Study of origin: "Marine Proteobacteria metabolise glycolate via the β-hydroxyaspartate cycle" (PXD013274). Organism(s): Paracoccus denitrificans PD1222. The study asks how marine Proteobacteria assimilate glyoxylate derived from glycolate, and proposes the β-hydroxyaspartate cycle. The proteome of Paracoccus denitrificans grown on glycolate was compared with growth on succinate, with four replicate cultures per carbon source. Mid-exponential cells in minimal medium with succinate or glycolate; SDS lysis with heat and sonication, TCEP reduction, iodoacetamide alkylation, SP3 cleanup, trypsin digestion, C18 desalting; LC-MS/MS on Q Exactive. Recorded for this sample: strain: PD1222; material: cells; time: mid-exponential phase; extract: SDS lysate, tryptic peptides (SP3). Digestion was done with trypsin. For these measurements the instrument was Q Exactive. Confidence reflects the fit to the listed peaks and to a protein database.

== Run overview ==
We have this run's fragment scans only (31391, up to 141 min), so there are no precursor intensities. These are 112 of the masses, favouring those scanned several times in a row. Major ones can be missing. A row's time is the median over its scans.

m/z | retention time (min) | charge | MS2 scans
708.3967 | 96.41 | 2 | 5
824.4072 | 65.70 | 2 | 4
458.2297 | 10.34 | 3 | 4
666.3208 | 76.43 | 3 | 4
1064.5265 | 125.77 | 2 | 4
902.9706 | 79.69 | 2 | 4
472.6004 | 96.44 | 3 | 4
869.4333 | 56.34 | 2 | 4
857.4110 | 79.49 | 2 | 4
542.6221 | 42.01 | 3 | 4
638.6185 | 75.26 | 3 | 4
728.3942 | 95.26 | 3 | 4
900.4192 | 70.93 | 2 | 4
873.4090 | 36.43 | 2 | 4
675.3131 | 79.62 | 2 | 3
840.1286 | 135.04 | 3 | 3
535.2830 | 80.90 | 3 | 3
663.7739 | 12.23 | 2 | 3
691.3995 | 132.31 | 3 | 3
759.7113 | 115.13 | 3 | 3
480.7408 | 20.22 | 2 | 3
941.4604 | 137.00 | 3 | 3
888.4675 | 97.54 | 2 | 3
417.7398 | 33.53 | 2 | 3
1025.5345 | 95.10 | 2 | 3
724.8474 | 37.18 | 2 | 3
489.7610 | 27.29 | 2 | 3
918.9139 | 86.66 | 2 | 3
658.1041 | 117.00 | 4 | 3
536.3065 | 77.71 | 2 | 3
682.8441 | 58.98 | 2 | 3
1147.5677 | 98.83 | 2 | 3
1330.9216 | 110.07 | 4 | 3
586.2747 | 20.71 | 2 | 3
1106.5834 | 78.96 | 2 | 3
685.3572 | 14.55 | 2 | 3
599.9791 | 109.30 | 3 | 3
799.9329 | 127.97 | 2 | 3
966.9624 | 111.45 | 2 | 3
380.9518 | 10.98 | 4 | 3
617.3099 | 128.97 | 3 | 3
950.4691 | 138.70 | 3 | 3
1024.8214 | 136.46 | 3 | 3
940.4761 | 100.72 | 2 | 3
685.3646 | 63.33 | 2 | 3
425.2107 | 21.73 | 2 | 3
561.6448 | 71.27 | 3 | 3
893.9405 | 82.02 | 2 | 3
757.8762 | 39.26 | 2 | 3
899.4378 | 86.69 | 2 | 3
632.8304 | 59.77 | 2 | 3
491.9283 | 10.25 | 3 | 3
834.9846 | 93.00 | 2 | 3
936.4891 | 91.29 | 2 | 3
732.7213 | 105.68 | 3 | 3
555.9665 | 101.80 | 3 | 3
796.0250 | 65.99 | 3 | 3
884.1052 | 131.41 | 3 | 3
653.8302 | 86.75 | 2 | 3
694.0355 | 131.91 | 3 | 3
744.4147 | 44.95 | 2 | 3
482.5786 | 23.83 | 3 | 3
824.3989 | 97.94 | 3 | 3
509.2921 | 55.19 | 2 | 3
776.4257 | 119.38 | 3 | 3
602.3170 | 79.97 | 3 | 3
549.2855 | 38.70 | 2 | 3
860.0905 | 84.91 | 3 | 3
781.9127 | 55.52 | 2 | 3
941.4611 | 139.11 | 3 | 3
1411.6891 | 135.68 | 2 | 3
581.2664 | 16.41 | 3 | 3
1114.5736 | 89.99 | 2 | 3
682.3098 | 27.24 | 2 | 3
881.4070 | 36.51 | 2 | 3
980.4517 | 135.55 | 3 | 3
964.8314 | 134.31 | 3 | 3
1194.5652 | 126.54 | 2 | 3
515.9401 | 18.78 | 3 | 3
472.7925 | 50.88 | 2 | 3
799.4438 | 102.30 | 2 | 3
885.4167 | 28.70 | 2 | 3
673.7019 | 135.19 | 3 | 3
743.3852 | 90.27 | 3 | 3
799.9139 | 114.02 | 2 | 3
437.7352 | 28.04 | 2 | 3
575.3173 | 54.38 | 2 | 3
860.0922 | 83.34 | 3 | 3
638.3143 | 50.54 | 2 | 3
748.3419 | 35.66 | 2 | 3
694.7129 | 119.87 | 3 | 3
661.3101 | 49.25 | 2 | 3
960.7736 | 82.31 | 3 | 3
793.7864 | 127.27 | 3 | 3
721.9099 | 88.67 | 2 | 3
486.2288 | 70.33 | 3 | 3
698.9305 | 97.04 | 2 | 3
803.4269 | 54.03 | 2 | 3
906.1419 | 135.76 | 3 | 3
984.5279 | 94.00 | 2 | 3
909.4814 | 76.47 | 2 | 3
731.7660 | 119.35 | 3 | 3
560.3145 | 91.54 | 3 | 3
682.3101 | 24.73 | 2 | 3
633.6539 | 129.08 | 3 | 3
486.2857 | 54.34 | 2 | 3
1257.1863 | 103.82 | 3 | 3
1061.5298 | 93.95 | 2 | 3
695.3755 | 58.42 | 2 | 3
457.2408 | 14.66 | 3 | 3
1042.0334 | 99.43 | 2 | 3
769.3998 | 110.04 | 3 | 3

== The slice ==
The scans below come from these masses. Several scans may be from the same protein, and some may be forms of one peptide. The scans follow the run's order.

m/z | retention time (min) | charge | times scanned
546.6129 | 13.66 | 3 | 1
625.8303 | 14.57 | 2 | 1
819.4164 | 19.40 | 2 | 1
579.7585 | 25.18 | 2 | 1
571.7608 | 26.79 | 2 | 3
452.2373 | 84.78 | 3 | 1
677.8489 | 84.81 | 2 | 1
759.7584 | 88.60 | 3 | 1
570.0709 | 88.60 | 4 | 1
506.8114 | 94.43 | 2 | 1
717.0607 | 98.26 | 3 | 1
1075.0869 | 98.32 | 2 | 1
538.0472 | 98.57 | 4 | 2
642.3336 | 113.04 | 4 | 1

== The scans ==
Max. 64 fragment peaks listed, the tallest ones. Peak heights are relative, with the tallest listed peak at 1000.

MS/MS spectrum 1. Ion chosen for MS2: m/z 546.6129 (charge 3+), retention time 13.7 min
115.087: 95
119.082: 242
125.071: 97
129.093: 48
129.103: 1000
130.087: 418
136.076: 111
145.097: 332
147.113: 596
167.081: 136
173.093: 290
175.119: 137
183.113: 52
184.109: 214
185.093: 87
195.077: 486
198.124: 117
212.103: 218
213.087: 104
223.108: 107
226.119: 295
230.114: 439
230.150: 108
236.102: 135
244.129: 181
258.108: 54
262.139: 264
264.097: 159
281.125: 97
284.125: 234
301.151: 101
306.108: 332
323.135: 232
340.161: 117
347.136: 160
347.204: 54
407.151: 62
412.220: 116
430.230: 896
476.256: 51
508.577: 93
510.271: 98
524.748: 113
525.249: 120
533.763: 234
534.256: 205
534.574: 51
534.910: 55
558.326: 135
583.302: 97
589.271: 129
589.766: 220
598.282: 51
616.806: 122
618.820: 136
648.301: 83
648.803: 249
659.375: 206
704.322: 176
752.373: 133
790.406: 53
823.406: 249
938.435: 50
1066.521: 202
Fragment annotation:
  136.08 imm(Y)
  145.10 a2
  173.09 b2
  175.12 y1
  347.20 y3
  476.26 y8++
  510.27 y4
  525.25 y9-NH3++
  533.76 y9++
  583.30 y10++
  618.82 y11++
  752.37 y6
  823.41 y7
  1066.52 y9
First choice: TATQAVDKANQYATR
Estimated confidence: confident
Alternatives: none
Protein: Large ribosomal subunit protein bL20 (rplT, A1B4C1)
Probable second peptide in the scan: NPQTQEMM(+15.99)TKPADK, charge 3, m/z 545.59; its peaks: y1 147.11, b2 212.10, y2 262.14, b3 340.16, y4 430.23, y5 558.33, y6 659.38

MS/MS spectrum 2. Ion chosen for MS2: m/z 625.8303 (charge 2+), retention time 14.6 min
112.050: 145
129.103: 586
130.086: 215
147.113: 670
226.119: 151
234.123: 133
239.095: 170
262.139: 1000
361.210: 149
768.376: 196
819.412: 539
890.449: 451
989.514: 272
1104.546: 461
Fragment annotation:
  129.10 y1-H2O
  130.09 y1-NH3
  147.11 y1
  234.12 a2
  262.14 y2
  361.21 y3
  819.41 b7
  890.45 b8
  989.51 b9
  1104.55 b10
First choice: NFRTATQAVDK
Estimated confidence: fairly confident
Alternatives: none
Protein: Large ribosomal subunit protein bL20 (rplT, A1B4C1)

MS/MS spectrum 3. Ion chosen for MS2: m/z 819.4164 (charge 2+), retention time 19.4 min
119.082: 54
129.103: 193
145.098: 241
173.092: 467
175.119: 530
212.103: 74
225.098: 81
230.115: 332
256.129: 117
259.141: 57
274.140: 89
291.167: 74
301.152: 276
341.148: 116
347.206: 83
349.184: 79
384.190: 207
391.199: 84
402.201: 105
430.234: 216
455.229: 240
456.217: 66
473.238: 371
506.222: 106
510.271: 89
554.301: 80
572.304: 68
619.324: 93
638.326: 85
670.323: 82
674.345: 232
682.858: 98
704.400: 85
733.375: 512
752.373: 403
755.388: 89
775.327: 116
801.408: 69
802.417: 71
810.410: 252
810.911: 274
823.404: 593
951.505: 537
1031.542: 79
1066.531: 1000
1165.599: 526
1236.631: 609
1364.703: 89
Same neutral mass as scan 1, in a different charge state, but 6 min later. Recurring here: scan 1's b2, y1, y3, y4, y6, y7 and y9.
Fragment annotation:
  145.10 a2
  173.09 b2
  175.12 y1
  212.10 int TQ-H2O
  230.12 int TQ
  256.13 b3-H2O
  259.14 y2-NH3
  274.14 b3
  301.15 int ATQ
  347.21 y3
  384.19 b4-H2O
  402.20 b4
  455.23 b5-H2O
  456.22 b5-NH3
  473.24 b5
  510.27 y4
  554.30 b6-H2O
  572.30 b6
  638.33 y5
  674.35 y12-NH3++
  682.86 y12++
  733.38 y13++
  752.37 y6
  810.41 precursor-H2O++
  810.91 precursor-NH3++
  823.40 y7
  951.51 y8
  1066.53 y9
  1165.60 y10
  1236.63 y11
  1364.70 y12
First choice: TATQAVDKANQYATR
Estimated confidence: confident
Alternatives: none
Protein: Large ribosomal subunit protein bL20 (rplT, A1B4C1)

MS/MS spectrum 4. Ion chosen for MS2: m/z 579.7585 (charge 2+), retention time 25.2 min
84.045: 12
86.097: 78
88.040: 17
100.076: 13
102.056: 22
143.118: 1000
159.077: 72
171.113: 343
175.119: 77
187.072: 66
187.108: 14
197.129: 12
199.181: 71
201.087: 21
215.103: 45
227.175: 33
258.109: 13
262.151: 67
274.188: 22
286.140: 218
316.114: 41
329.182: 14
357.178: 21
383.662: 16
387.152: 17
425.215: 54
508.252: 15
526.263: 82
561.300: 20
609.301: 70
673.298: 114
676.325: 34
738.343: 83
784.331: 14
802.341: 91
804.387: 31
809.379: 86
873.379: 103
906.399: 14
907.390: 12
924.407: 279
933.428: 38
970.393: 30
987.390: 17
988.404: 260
Fragment annotation:
  84.05 imm(E-H2O)
  88.04 imm(D)
  102.06 imm(E)
  143.12 a2
  159.08 int DA-CO
  171.11 b2
  175.12 y1
  187.07 int DA
  187.11 int VD-CO
  201.09 int AE
  215.10 int VD
  262.15 y2
  286.14 b3
  316.11 int DAE
  329.18 a4
  357.18 b4
  425.22 y3
  508.25 y4-H2O
  526.26 y4
  609.30 y5-CH4SO
  673.30 y5
  738.34 y6-CH4SO
  784.33 y6-H2O
  802.34 y6
  809.38 y7-CH4SO
  873.38 y7
  924.41 y8-CH4SO
  970.39 y8-H2O
  988.40 y8
First choice: AVDAEM(+15.99)TYSR
Estimated confidence: confident
Alternatives: none
Protein: Large ribosomal subunit protein bL20 (rplT, A1B4C1)
Probable second peptide in the scan: LLEQDGTEVR, charge 2, m/z 580.30; its peaks: b2 227.18, y2 274.19, y5 561.30, y6 676.33, y7 804.39, y8 933.43

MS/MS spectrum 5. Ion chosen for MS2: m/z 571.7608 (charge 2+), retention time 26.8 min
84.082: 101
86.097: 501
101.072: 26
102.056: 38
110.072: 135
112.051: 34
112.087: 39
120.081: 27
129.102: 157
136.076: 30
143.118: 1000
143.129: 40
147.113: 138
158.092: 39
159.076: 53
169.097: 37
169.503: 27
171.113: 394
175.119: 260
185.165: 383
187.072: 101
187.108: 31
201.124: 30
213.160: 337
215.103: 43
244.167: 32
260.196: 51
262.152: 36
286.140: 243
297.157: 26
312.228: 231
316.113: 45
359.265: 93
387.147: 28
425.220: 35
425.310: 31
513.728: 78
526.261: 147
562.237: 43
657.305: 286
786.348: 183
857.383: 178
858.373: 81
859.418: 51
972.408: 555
Against scan 4, the neutral mass is about 16.00 Da lighter. Shared peaks include that scan's b2, b3, y1, y2, y3 and y4. Shifted by that mass: scan 4's y5 to 657.31, y6 to 786.35, y7 to 857.38, y8 to 972.41.
Fragment annotation:
  102.06 imm(E)
  112.09 imm(R-NH3)
  136.08 imm(Y)
  143.12 a2
  158.09 y1-NH3
  159.08 int DA-CO
  171.11 b2
  175.12 y1
  187.07 int DA
  187.11 int VD-CO
  215.10 int VD
  262.15 y2
  286.14 b3
  316.11 int DAE
  425.22 y3
  526.26 y4
  657.31 y5
  786.35 y6
  857.38 y7
  972.41 y8
First choice: AVDAEMTYSR
Estimated confidence: confident
Alternatives: none
Protein: Large ribosomal subunit protein bL20 (rplT, A1B4C1)

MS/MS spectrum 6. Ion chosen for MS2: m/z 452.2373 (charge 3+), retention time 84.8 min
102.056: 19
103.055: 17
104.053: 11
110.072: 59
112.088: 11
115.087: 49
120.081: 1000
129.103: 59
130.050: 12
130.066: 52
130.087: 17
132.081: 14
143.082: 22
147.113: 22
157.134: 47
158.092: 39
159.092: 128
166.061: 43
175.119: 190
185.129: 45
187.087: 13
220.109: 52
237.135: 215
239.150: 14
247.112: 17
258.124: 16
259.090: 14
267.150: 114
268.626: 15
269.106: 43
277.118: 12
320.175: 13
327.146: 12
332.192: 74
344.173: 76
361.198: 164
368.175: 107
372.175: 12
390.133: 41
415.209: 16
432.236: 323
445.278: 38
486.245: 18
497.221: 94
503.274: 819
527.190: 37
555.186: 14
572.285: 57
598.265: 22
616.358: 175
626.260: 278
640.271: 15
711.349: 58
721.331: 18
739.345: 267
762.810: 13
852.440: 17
Fragment annotation:
  102.06 imm(E)
  104.05 imm(M)
  110.07 imm(H)
  112.09 imm(R-NH3)
  115.09 int AA-CO
  143.08 int AA
  157.13 int LA-CO
  158.09 y1-NH3
  159.09 imm(W)
  175.12 y1
  185.13 int LA
  237.14 b2
  258.12 int AW
  259.09 int EE
  269.11 int HM
  344.17 y2-NH3
  361.20 y2
  368.18 b3
  372.18 int EEL
  390.13 int MEE
  415.21 y3-NH3
  432.24 y3
  486.25 y4-NH3
  497.22 b4
  503.27 y4
  527.19 int HMEE
  598.27 a5
  616.36 y5
  626.26 b5
  711.35 a6
  721.33 b6-H2O
  739.35 b6
First choice: VHMEELLAAWR
Estimated confidence: confident
Alternatives: none
Protein: Transcriptional regulator, TetR family (Pden_4074, A1B9E6)

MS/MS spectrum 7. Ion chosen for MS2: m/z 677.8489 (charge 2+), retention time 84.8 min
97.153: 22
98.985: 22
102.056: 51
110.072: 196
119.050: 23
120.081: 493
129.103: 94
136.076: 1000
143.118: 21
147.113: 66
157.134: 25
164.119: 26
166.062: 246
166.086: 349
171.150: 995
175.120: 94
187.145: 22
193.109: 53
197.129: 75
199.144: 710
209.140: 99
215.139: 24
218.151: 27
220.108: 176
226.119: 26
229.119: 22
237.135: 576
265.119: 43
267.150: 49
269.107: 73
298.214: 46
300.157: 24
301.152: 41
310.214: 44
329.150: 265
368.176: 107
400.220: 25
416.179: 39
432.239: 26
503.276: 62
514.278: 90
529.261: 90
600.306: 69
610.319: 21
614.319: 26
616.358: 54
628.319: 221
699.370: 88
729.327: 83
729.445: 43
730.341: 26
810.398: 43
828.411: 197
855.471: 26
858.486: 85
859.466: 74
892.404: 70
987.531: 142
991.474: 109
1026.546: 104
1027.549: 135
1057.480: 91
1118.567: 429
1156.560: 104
The same neutral mass as scan 6, at another charge and at about the same time. Recurring here: that scan's b2, b3, y1, y3, y4 and y5.
Fragment annotation:
  102.06 imm(E)
  110.07 imm(H)
  175.12 y1
  209.14 a2
  237.14 b2
  298.21 int LLA
  368.18 b3
  432.24 y3
  503.28 y4
  616.36 y5
  628.32 y10++
  729.45 y6
  858.49 y7
  987.53 y8
  1118.57 y9
First choice: VHMEELLAAWR
Estimated confidence: confident
Alternatives: none
Protein: Transcriptional regulator, TetR family (Pden_4074, A1B9E6)

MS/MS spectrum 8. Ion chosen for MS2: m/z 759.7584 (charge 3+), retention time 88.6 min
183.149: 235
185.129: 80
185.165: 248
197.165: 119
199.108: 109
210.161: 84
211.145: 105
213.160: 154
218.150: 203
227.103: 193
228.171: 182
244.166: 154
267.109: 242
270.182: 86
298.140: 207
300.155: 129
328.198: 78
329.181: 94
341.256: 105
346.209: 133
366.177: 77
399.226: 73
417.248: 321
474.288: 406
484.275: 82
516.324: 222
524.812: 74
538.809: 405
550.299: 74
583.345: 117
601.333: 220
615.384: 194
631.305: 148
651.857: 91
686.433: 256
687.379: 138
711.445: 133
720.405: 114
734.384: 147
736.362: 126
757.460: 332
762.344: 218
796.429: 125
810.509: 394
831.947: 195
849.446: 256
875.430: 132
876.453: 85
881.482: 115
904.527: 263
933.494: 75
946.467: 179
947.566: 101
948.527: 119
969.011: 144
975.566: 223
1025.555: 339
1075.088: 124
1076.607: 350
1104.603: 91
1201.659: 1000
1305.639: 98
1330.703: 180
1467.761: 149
Fragment annotation:
  185.13 int LA
  185.17 int VL-CO
  199.11 int EP-CO
  210.16 b2-H2O
  211.15 b2-NH3
  213.16 int VL
  218.15 y2
  227.10 int EP
  228.17 b2
  267.11 int HE
  270.18 int AVV
  298.14 int PEA
  300.16 int LAD
  328.20 y3-H2O
  329.18 y3-NH3
  341.26 b3
  346.21 y3
  366.18 int VHE
  399.23 int VLAD
  417.25 y4
  474.29 b9++
  538.81 b10++
  601.33 y12++
  615.38 y6
  651.86 b12++
  687.38 b13++
  711.45 b7
  734.38 y14++
  757.46 y8
  796.43 b15++
  810.51 b8
  831.95 b16++
  881.48 b17++
  904.53 y9
  933.49 y18++
  947.57 b9
  969.01 y19++
  975.57 y10
  1025.56 y20++
  1075.09 y21++
  1076.61 b10
  1104.60 y11
  1201.66 y12
  1330.70 y13
  1467.76 y14
First choice: KVLADLAVHEPEAFAAVVAQAK
Estimated confidence: confident
Alternatives: none
Protein: Large ribosomal subunit protein bL20 (rplT, A1B4C1)

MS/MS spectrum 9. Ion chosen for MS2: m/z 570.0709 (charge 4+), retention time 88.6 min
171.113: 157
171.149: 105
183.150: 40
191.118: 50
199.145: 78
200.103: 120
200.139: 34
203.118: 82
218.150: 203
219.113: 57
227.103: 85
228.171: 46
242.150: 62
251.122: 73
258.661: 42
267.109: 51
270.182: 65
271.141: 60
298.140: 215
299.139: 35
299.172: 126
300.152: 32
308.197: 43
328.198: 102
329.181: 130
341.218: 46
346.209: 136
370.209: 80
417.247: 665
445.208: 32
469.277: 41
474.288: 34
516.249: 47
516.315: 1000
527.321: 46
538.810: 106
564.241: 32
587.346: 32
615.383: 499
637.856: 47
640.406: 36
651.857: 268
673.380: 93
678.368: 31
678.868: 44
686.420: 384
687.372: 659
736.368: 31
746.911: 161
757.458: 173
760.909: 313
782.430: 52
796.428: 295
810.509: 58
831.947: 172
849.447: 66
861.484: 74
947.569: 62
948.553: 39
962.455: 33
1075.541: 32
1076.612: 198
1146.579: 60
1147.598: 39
The same neutral mass as scan 8, in a different charge state and at about the same time. The peaks in common include scan 8's b13++, b15++, b16++, y2, y3, y4, y6 and y8.
Fragment annotation:
  171.11 int AV
  171.15 int VV-CO
  191.12 int AF-CO
  199.15 int VV
  200.10 int AQ
  200.14 y2-H2O
  218.15 y2
  219.11 int AF
  227.10 int EP
  228.17 b2
  242.15 int AAV
  258.66 y5++
  267.11 int HE
  270.18 int AVV
  271.14 int AQA
  298.14 int PEA
  299.17 int VAQ
  308.20 y6++
  328.20 y3-H2O
  329.18 y3-NH3
  341.22 int AAVV
  346.21 y3
  370.21 int VAQA
  417.25 y4
  445.21 int PEAF
  474.29 b9++
  516.25 int PEAFA
  516.32 y5
  527.32 b5
  538.81 b10++
  615.38 y6
  640.41 b6
  651.86 b12++
  678.37 b13-H2O++
  678.87 b13-NH3++
  686.42 y7
  687.37 b13++
  757.46 y8
  760.91 b14++
  796.43 b15++
  810.51 b8
  831.95 b16++
  947.57 b9
  1076.61 b10
First choice: KVLADLAVHEPEAFAAVVAQAK
Estimated confidence: confident
Alternatives: none
Protein: Large ribosomal subunit protein bL20 (rplT, A1B4C1)

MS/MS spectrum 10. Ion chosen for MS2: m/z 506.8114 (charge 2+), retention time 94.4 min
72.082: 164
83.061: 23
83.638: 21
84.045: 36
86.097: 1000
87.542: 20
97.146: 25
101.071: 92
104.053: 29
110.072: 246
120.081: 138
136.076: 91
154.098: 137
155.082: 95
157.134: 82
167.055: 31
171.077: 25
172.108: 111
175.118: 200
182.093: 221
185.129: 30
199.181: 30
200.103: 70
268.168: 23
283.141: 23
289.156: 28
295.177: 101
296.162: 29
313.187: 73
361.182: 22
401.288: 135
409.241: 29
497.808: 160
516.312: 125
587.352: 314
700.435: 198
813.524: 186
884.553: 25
Fragment annotation:
  84.05 imm(Q-NH3)
  86.10 imm(L/I)
  101.07 a1
  157.13 int AL-CO
  172.11 a2
  175.12 y1
  182.09 b2-H2O
  185.13 int AL
  200.10 b2
  295.18 b3-H2O
  296.16 b3-NH3
  313.19 b3
  401.29 y3
  409.24 b4-NH3
  497.81 precursor-H2O++
  516.31 y4
  587.35 y5
  700.44 y6
  813.52 y7
  884.55 y8
First choice: QALLADLLR
Estimated confidence: confident
Alternatives: none
Protein: Transcriptional regulator, TetR family (Pden_4074, A1B9E6)

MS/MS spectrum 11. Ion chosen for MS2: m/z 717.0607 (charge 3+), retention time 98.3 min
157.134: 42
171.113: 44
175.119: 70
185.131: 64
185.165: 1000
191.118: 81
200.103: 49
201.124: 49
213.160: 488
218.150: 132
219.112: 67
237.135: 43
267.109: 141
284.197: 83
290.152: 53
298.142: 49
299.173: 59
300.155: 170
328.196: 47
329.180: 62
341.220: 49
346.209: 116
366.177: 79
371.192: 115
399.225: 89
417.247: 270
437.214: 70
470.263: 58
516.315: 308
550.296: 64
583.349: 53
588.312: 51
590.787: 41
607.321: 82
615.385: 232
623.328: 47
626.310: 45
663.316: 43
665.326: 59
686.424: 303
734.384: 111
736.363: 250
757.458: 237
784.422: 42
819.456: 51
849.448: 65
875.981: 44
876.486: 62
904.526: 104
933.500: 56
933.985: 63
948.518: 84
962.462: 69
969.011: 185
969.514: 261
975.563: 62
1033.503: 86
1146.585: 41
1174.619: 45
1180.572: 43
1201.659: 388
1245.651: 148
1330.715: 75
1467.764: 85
Against scan 8, the neutral mass is about 128.09 Da lighter. The peaks in common include that scan's y9, y10, y12, y13, y14, y14++, y18++ and y19++. Moved by the same mass, divided by the ion's charge: that scan's b3 to 213.16 (b2 here), b7 to 583.35 (b6 here), b10 to 948.52 (b9 here), b13++ to 623.33 (b12++ here).
Fragment annotation:
  157.13 int LA-CO
  171.11 int AV
  185.13 int LA
  185.17 a2
  191.12 int AF-CO
  200.10 int AQ
  201.12 y2-NH3
  213.16 b2
  218.15 y2
  219.11 int AF
  237.14 int VH
  267.11 int HE
  284.20 b3
  290.15 int AFA
  298.14 int PEA
  299.17 int VAQ
  300.16 int LAD
  328.20 y3-H2O
  329.18 y3-NH3
  341.22 int AAVV
  346.21 y3
  366.18 int VHE
  371.19 int ADLA
  399.23 b4
  417.25 y4
  437.21 int AVHE
  516.32 y5
  583.35 b6
  615.39 y6
  623.33 b12++
  686.42 y7
  734.38 y14++
  757.46 y8
  875.98 y17++
  876.49 y17++ 13C
  904.53 y9
  933.50 y18++
  948.52 b9
  969.01 y19++
  969.51 y19++ 13C
  975.56 y10
  1174.62 b11
  1201.66 y12
  1245.65 b12
  1330.72 y13
  1467.76 y14
First choice: VLADLAVHEPEAFAAVVAQAK
Estimated confidence: confident
Alternatives: none
Protein: Large ribosomal subunit protein bL20 (rplT, A1B4C1)

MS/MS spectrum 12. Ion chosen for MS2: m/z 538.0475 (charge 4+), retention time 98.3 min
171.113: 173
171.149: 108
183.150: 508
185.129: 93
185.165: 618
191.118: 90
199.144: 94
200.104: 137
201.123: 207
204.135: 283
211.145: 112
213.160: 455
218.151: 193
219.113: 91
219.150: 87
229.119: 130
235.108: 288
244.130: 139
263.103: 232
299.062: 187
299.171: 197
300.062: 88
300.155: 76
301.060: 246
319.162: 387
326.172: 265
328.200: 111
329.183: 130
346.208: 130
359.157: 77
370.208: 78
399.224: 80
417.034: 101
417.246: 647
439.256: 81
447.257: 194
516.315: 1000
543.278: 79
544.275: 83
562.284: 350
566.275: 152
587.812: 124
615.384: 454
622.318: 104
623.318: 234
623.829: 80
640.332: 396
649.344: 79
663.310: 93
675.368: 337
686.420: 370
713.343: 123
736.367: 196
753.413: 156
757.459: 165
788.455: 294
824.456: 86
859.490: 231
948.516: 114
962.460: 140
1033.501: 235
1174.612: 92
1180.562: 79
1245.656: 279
Same neutral mass as scan 11, at another charge and at about the same time. Shared peaks include scan 11's b12, y2, y3, y4, y5, y6, y7 and y8.
Fragment annotation:
  185.17 a2
  201.12 y2-NH3
  213.16 b2
  218.15 y2
  299.17 int VAQ
  300.16 int LAD
  328.20 y3-H2O
  329.18 y3-NH3
  346.21 y3
  370.21 int VAQA
  399.22 b4
  417.25 y4
  516.32 y5
  587.81 b11++
  615.38 y6
  686.42 y7
  757.46 y8
  948.52 b9
  1174.61 b11
  1245.66 b12
First choice: VLADLAVHEPEAFAAVVAQAK
Estimated confidence: confident
Alternatives: none
Protein: Large ribosomal subunit protein bL20 (rplT, A1B4C1)

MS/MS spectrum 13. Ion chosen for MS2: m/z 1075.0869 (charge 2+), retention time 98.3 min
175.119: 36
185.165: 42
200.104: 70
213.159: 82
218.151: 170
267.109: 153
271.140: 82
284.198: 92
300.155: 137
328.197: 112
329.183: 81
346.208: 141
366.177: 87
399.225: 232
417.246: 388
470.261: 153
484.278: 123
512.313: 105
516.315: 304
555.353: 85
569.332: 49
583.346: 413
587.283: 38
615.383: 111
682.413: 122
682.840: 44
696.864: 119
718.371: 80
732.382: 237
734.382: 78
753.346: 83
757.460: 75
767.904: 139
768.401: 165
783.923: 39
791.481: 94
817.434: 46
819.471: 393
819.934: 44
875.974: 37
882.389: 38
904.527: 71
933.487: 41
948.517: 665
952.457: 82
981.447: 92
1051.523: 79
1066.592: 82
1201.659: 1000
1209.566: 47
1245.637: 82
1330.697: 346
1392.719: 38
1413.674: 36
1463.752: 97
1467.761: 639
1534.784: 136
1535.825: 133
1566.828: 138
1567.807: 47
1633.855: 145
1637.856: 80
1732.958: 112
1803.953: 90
Same neutral mass as scan 11, in a different charge state and at about the same time. Shared peaks include scan 11's y8, y9, y12, y13, y14, y14++, y17++ and y18++.
Fragment annotation:
  185.17 a2
  200.10 int AQ
  213.16 b2
  218.15 y2
  267.11 int HE
  271.14 int AQA
  284.20 b3
  300.16 int LAD
  328.20 y3-H2O
  329.18 y3-NH3
  346.21 y3
  366.18 int VHE
  399.23 b4
  417.25 y4
  512.31 b5
  516.32 y5
  555.35 a6
  583.35 b6
  587.28 int PEAFAA
  615.38 y6
  682.41 b7
  696.86 b13++
  732.38 b14++
  734.38 y14++
  757.46 y8
  767.90 b15++
  768.40 b15++ 13C
  783.92 y15++
  791.48 a8
  817.43 b16++
  819.47 b8
  875.97 y17++
  904.53 y9
  933.49 y18++
  948.52 b9
  1201.66 y12
  1245.64 b12
  1330.70 y13
  1392.72 b13
  1463.75 b14
  1467.76 y14
  1534.78 b15
  1566.83 y15
  1633.86 b16
  1637.86 y16
  1803.95 b18
First choice: VLADLAVHEPEAFAAVVAQAK
Estimated confidence: confident
Alternatives: none
Protein: Large ribosomal subunit protein bL20 (rplT, A1B4C1)

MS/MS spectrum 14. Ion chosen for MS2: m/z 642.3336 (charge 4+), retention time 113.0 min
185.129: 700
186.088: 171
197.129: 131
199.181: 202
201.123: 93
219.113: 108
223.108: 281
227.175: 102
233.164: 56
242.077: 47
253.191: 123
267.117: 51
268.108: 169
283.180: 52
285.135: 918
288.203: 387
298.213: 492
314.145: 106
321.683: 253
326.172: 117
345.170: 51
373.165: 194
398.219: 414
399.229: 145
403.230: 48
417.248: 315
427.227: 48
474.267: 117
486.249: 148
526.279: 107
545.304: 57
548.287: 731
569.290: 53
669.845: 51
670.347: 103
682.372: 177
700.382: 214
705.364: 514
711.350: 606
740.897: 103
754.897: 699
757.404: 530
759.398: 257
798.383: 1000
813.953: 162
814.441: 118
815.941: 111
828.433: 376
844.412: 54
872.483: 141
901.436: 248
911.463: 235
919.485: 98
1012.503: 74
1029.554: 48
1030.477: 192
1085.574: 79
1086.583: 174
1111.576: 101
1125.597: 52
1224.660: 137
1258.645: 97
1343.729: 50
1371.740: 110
Fragment annotation:
  201.12 int SL
  285.14 b2
  288.20 y2
  398.22 b3
  417.25 y3
  526.28 b4
  548.29 y4
  669.85 b11++
  670.35 y11-H2O++
  705.36 b12++
  711.35 y5
  754.90 b13++
  798.38 y6
  828.43 b14++
  911.46 y7
  919.49 b16-H2O++
First choice: FHIQTSLERPEAVFLSYMELR
Estimated confidence: confident
Alternatives: none
Protein: Transcriptional regulator, TetR family (Pden_4074, A1B9E6)

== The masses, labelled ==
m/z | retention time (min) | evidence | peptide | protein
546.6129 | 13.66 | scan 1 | TATQAVDKANQYATR | rplT
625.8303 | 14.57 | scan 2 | NFRTATQAVDK | rplT
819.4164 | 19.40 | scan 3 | TATQAVDKANQYATR | rplT
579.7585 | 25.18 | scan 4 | AVDAEM(+15.99)TYSR | rplT
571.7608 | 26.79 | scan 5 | AVDAEMTYSR | rplT
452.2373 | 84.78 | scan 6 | VHMEELLAAWR | Transcriptional regulator, TetR family (A1B9E6)
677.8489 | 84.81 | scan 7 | VHMEELLAAWR | Transcriptional regulator, TetR family (A1B9E6)
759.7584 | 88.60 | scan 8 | KVLADLAVHEPEAFAAVVAQAK | rplT
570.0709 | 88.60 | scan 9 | KVLADLAVHEPEAFAAVVAQAK | rplT
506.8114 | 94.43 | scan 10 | QALLADLLR | Transcriptional regulator, TetR family (A1B9E6)
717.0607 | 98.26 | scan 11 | VLADLAVHEPEAFAAVVAQAK | rplT
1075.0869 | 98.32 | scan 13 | VLADLAVHEPEAFAAVVAQAK | rplT
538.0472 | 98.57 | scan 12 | VLADLAVHEPEAFAAVVAQAK | rplT
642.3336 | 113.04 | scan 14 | FHIQTSLERPEAVFLSYMELR | Transcriptional regulator, TetR family (A1B9E6)

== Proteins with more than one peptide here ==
- Scans 1, 2, 3, 4, 5, 8, 9, 11, 12 and 13: 5 peptides of Large ribosomal subunit protein bL20 (rplT, A1B4C1). These scans cover residues 31-48, 71-80 and 95-116 of its 119 residues.
- Scans 6, 7, 10 and 14: 3 peptides of Transcriptional regulator, TetR family (Pden_4074, A1B9E6). These scans cover residues 56-75 and 92-112 of its 194 residues.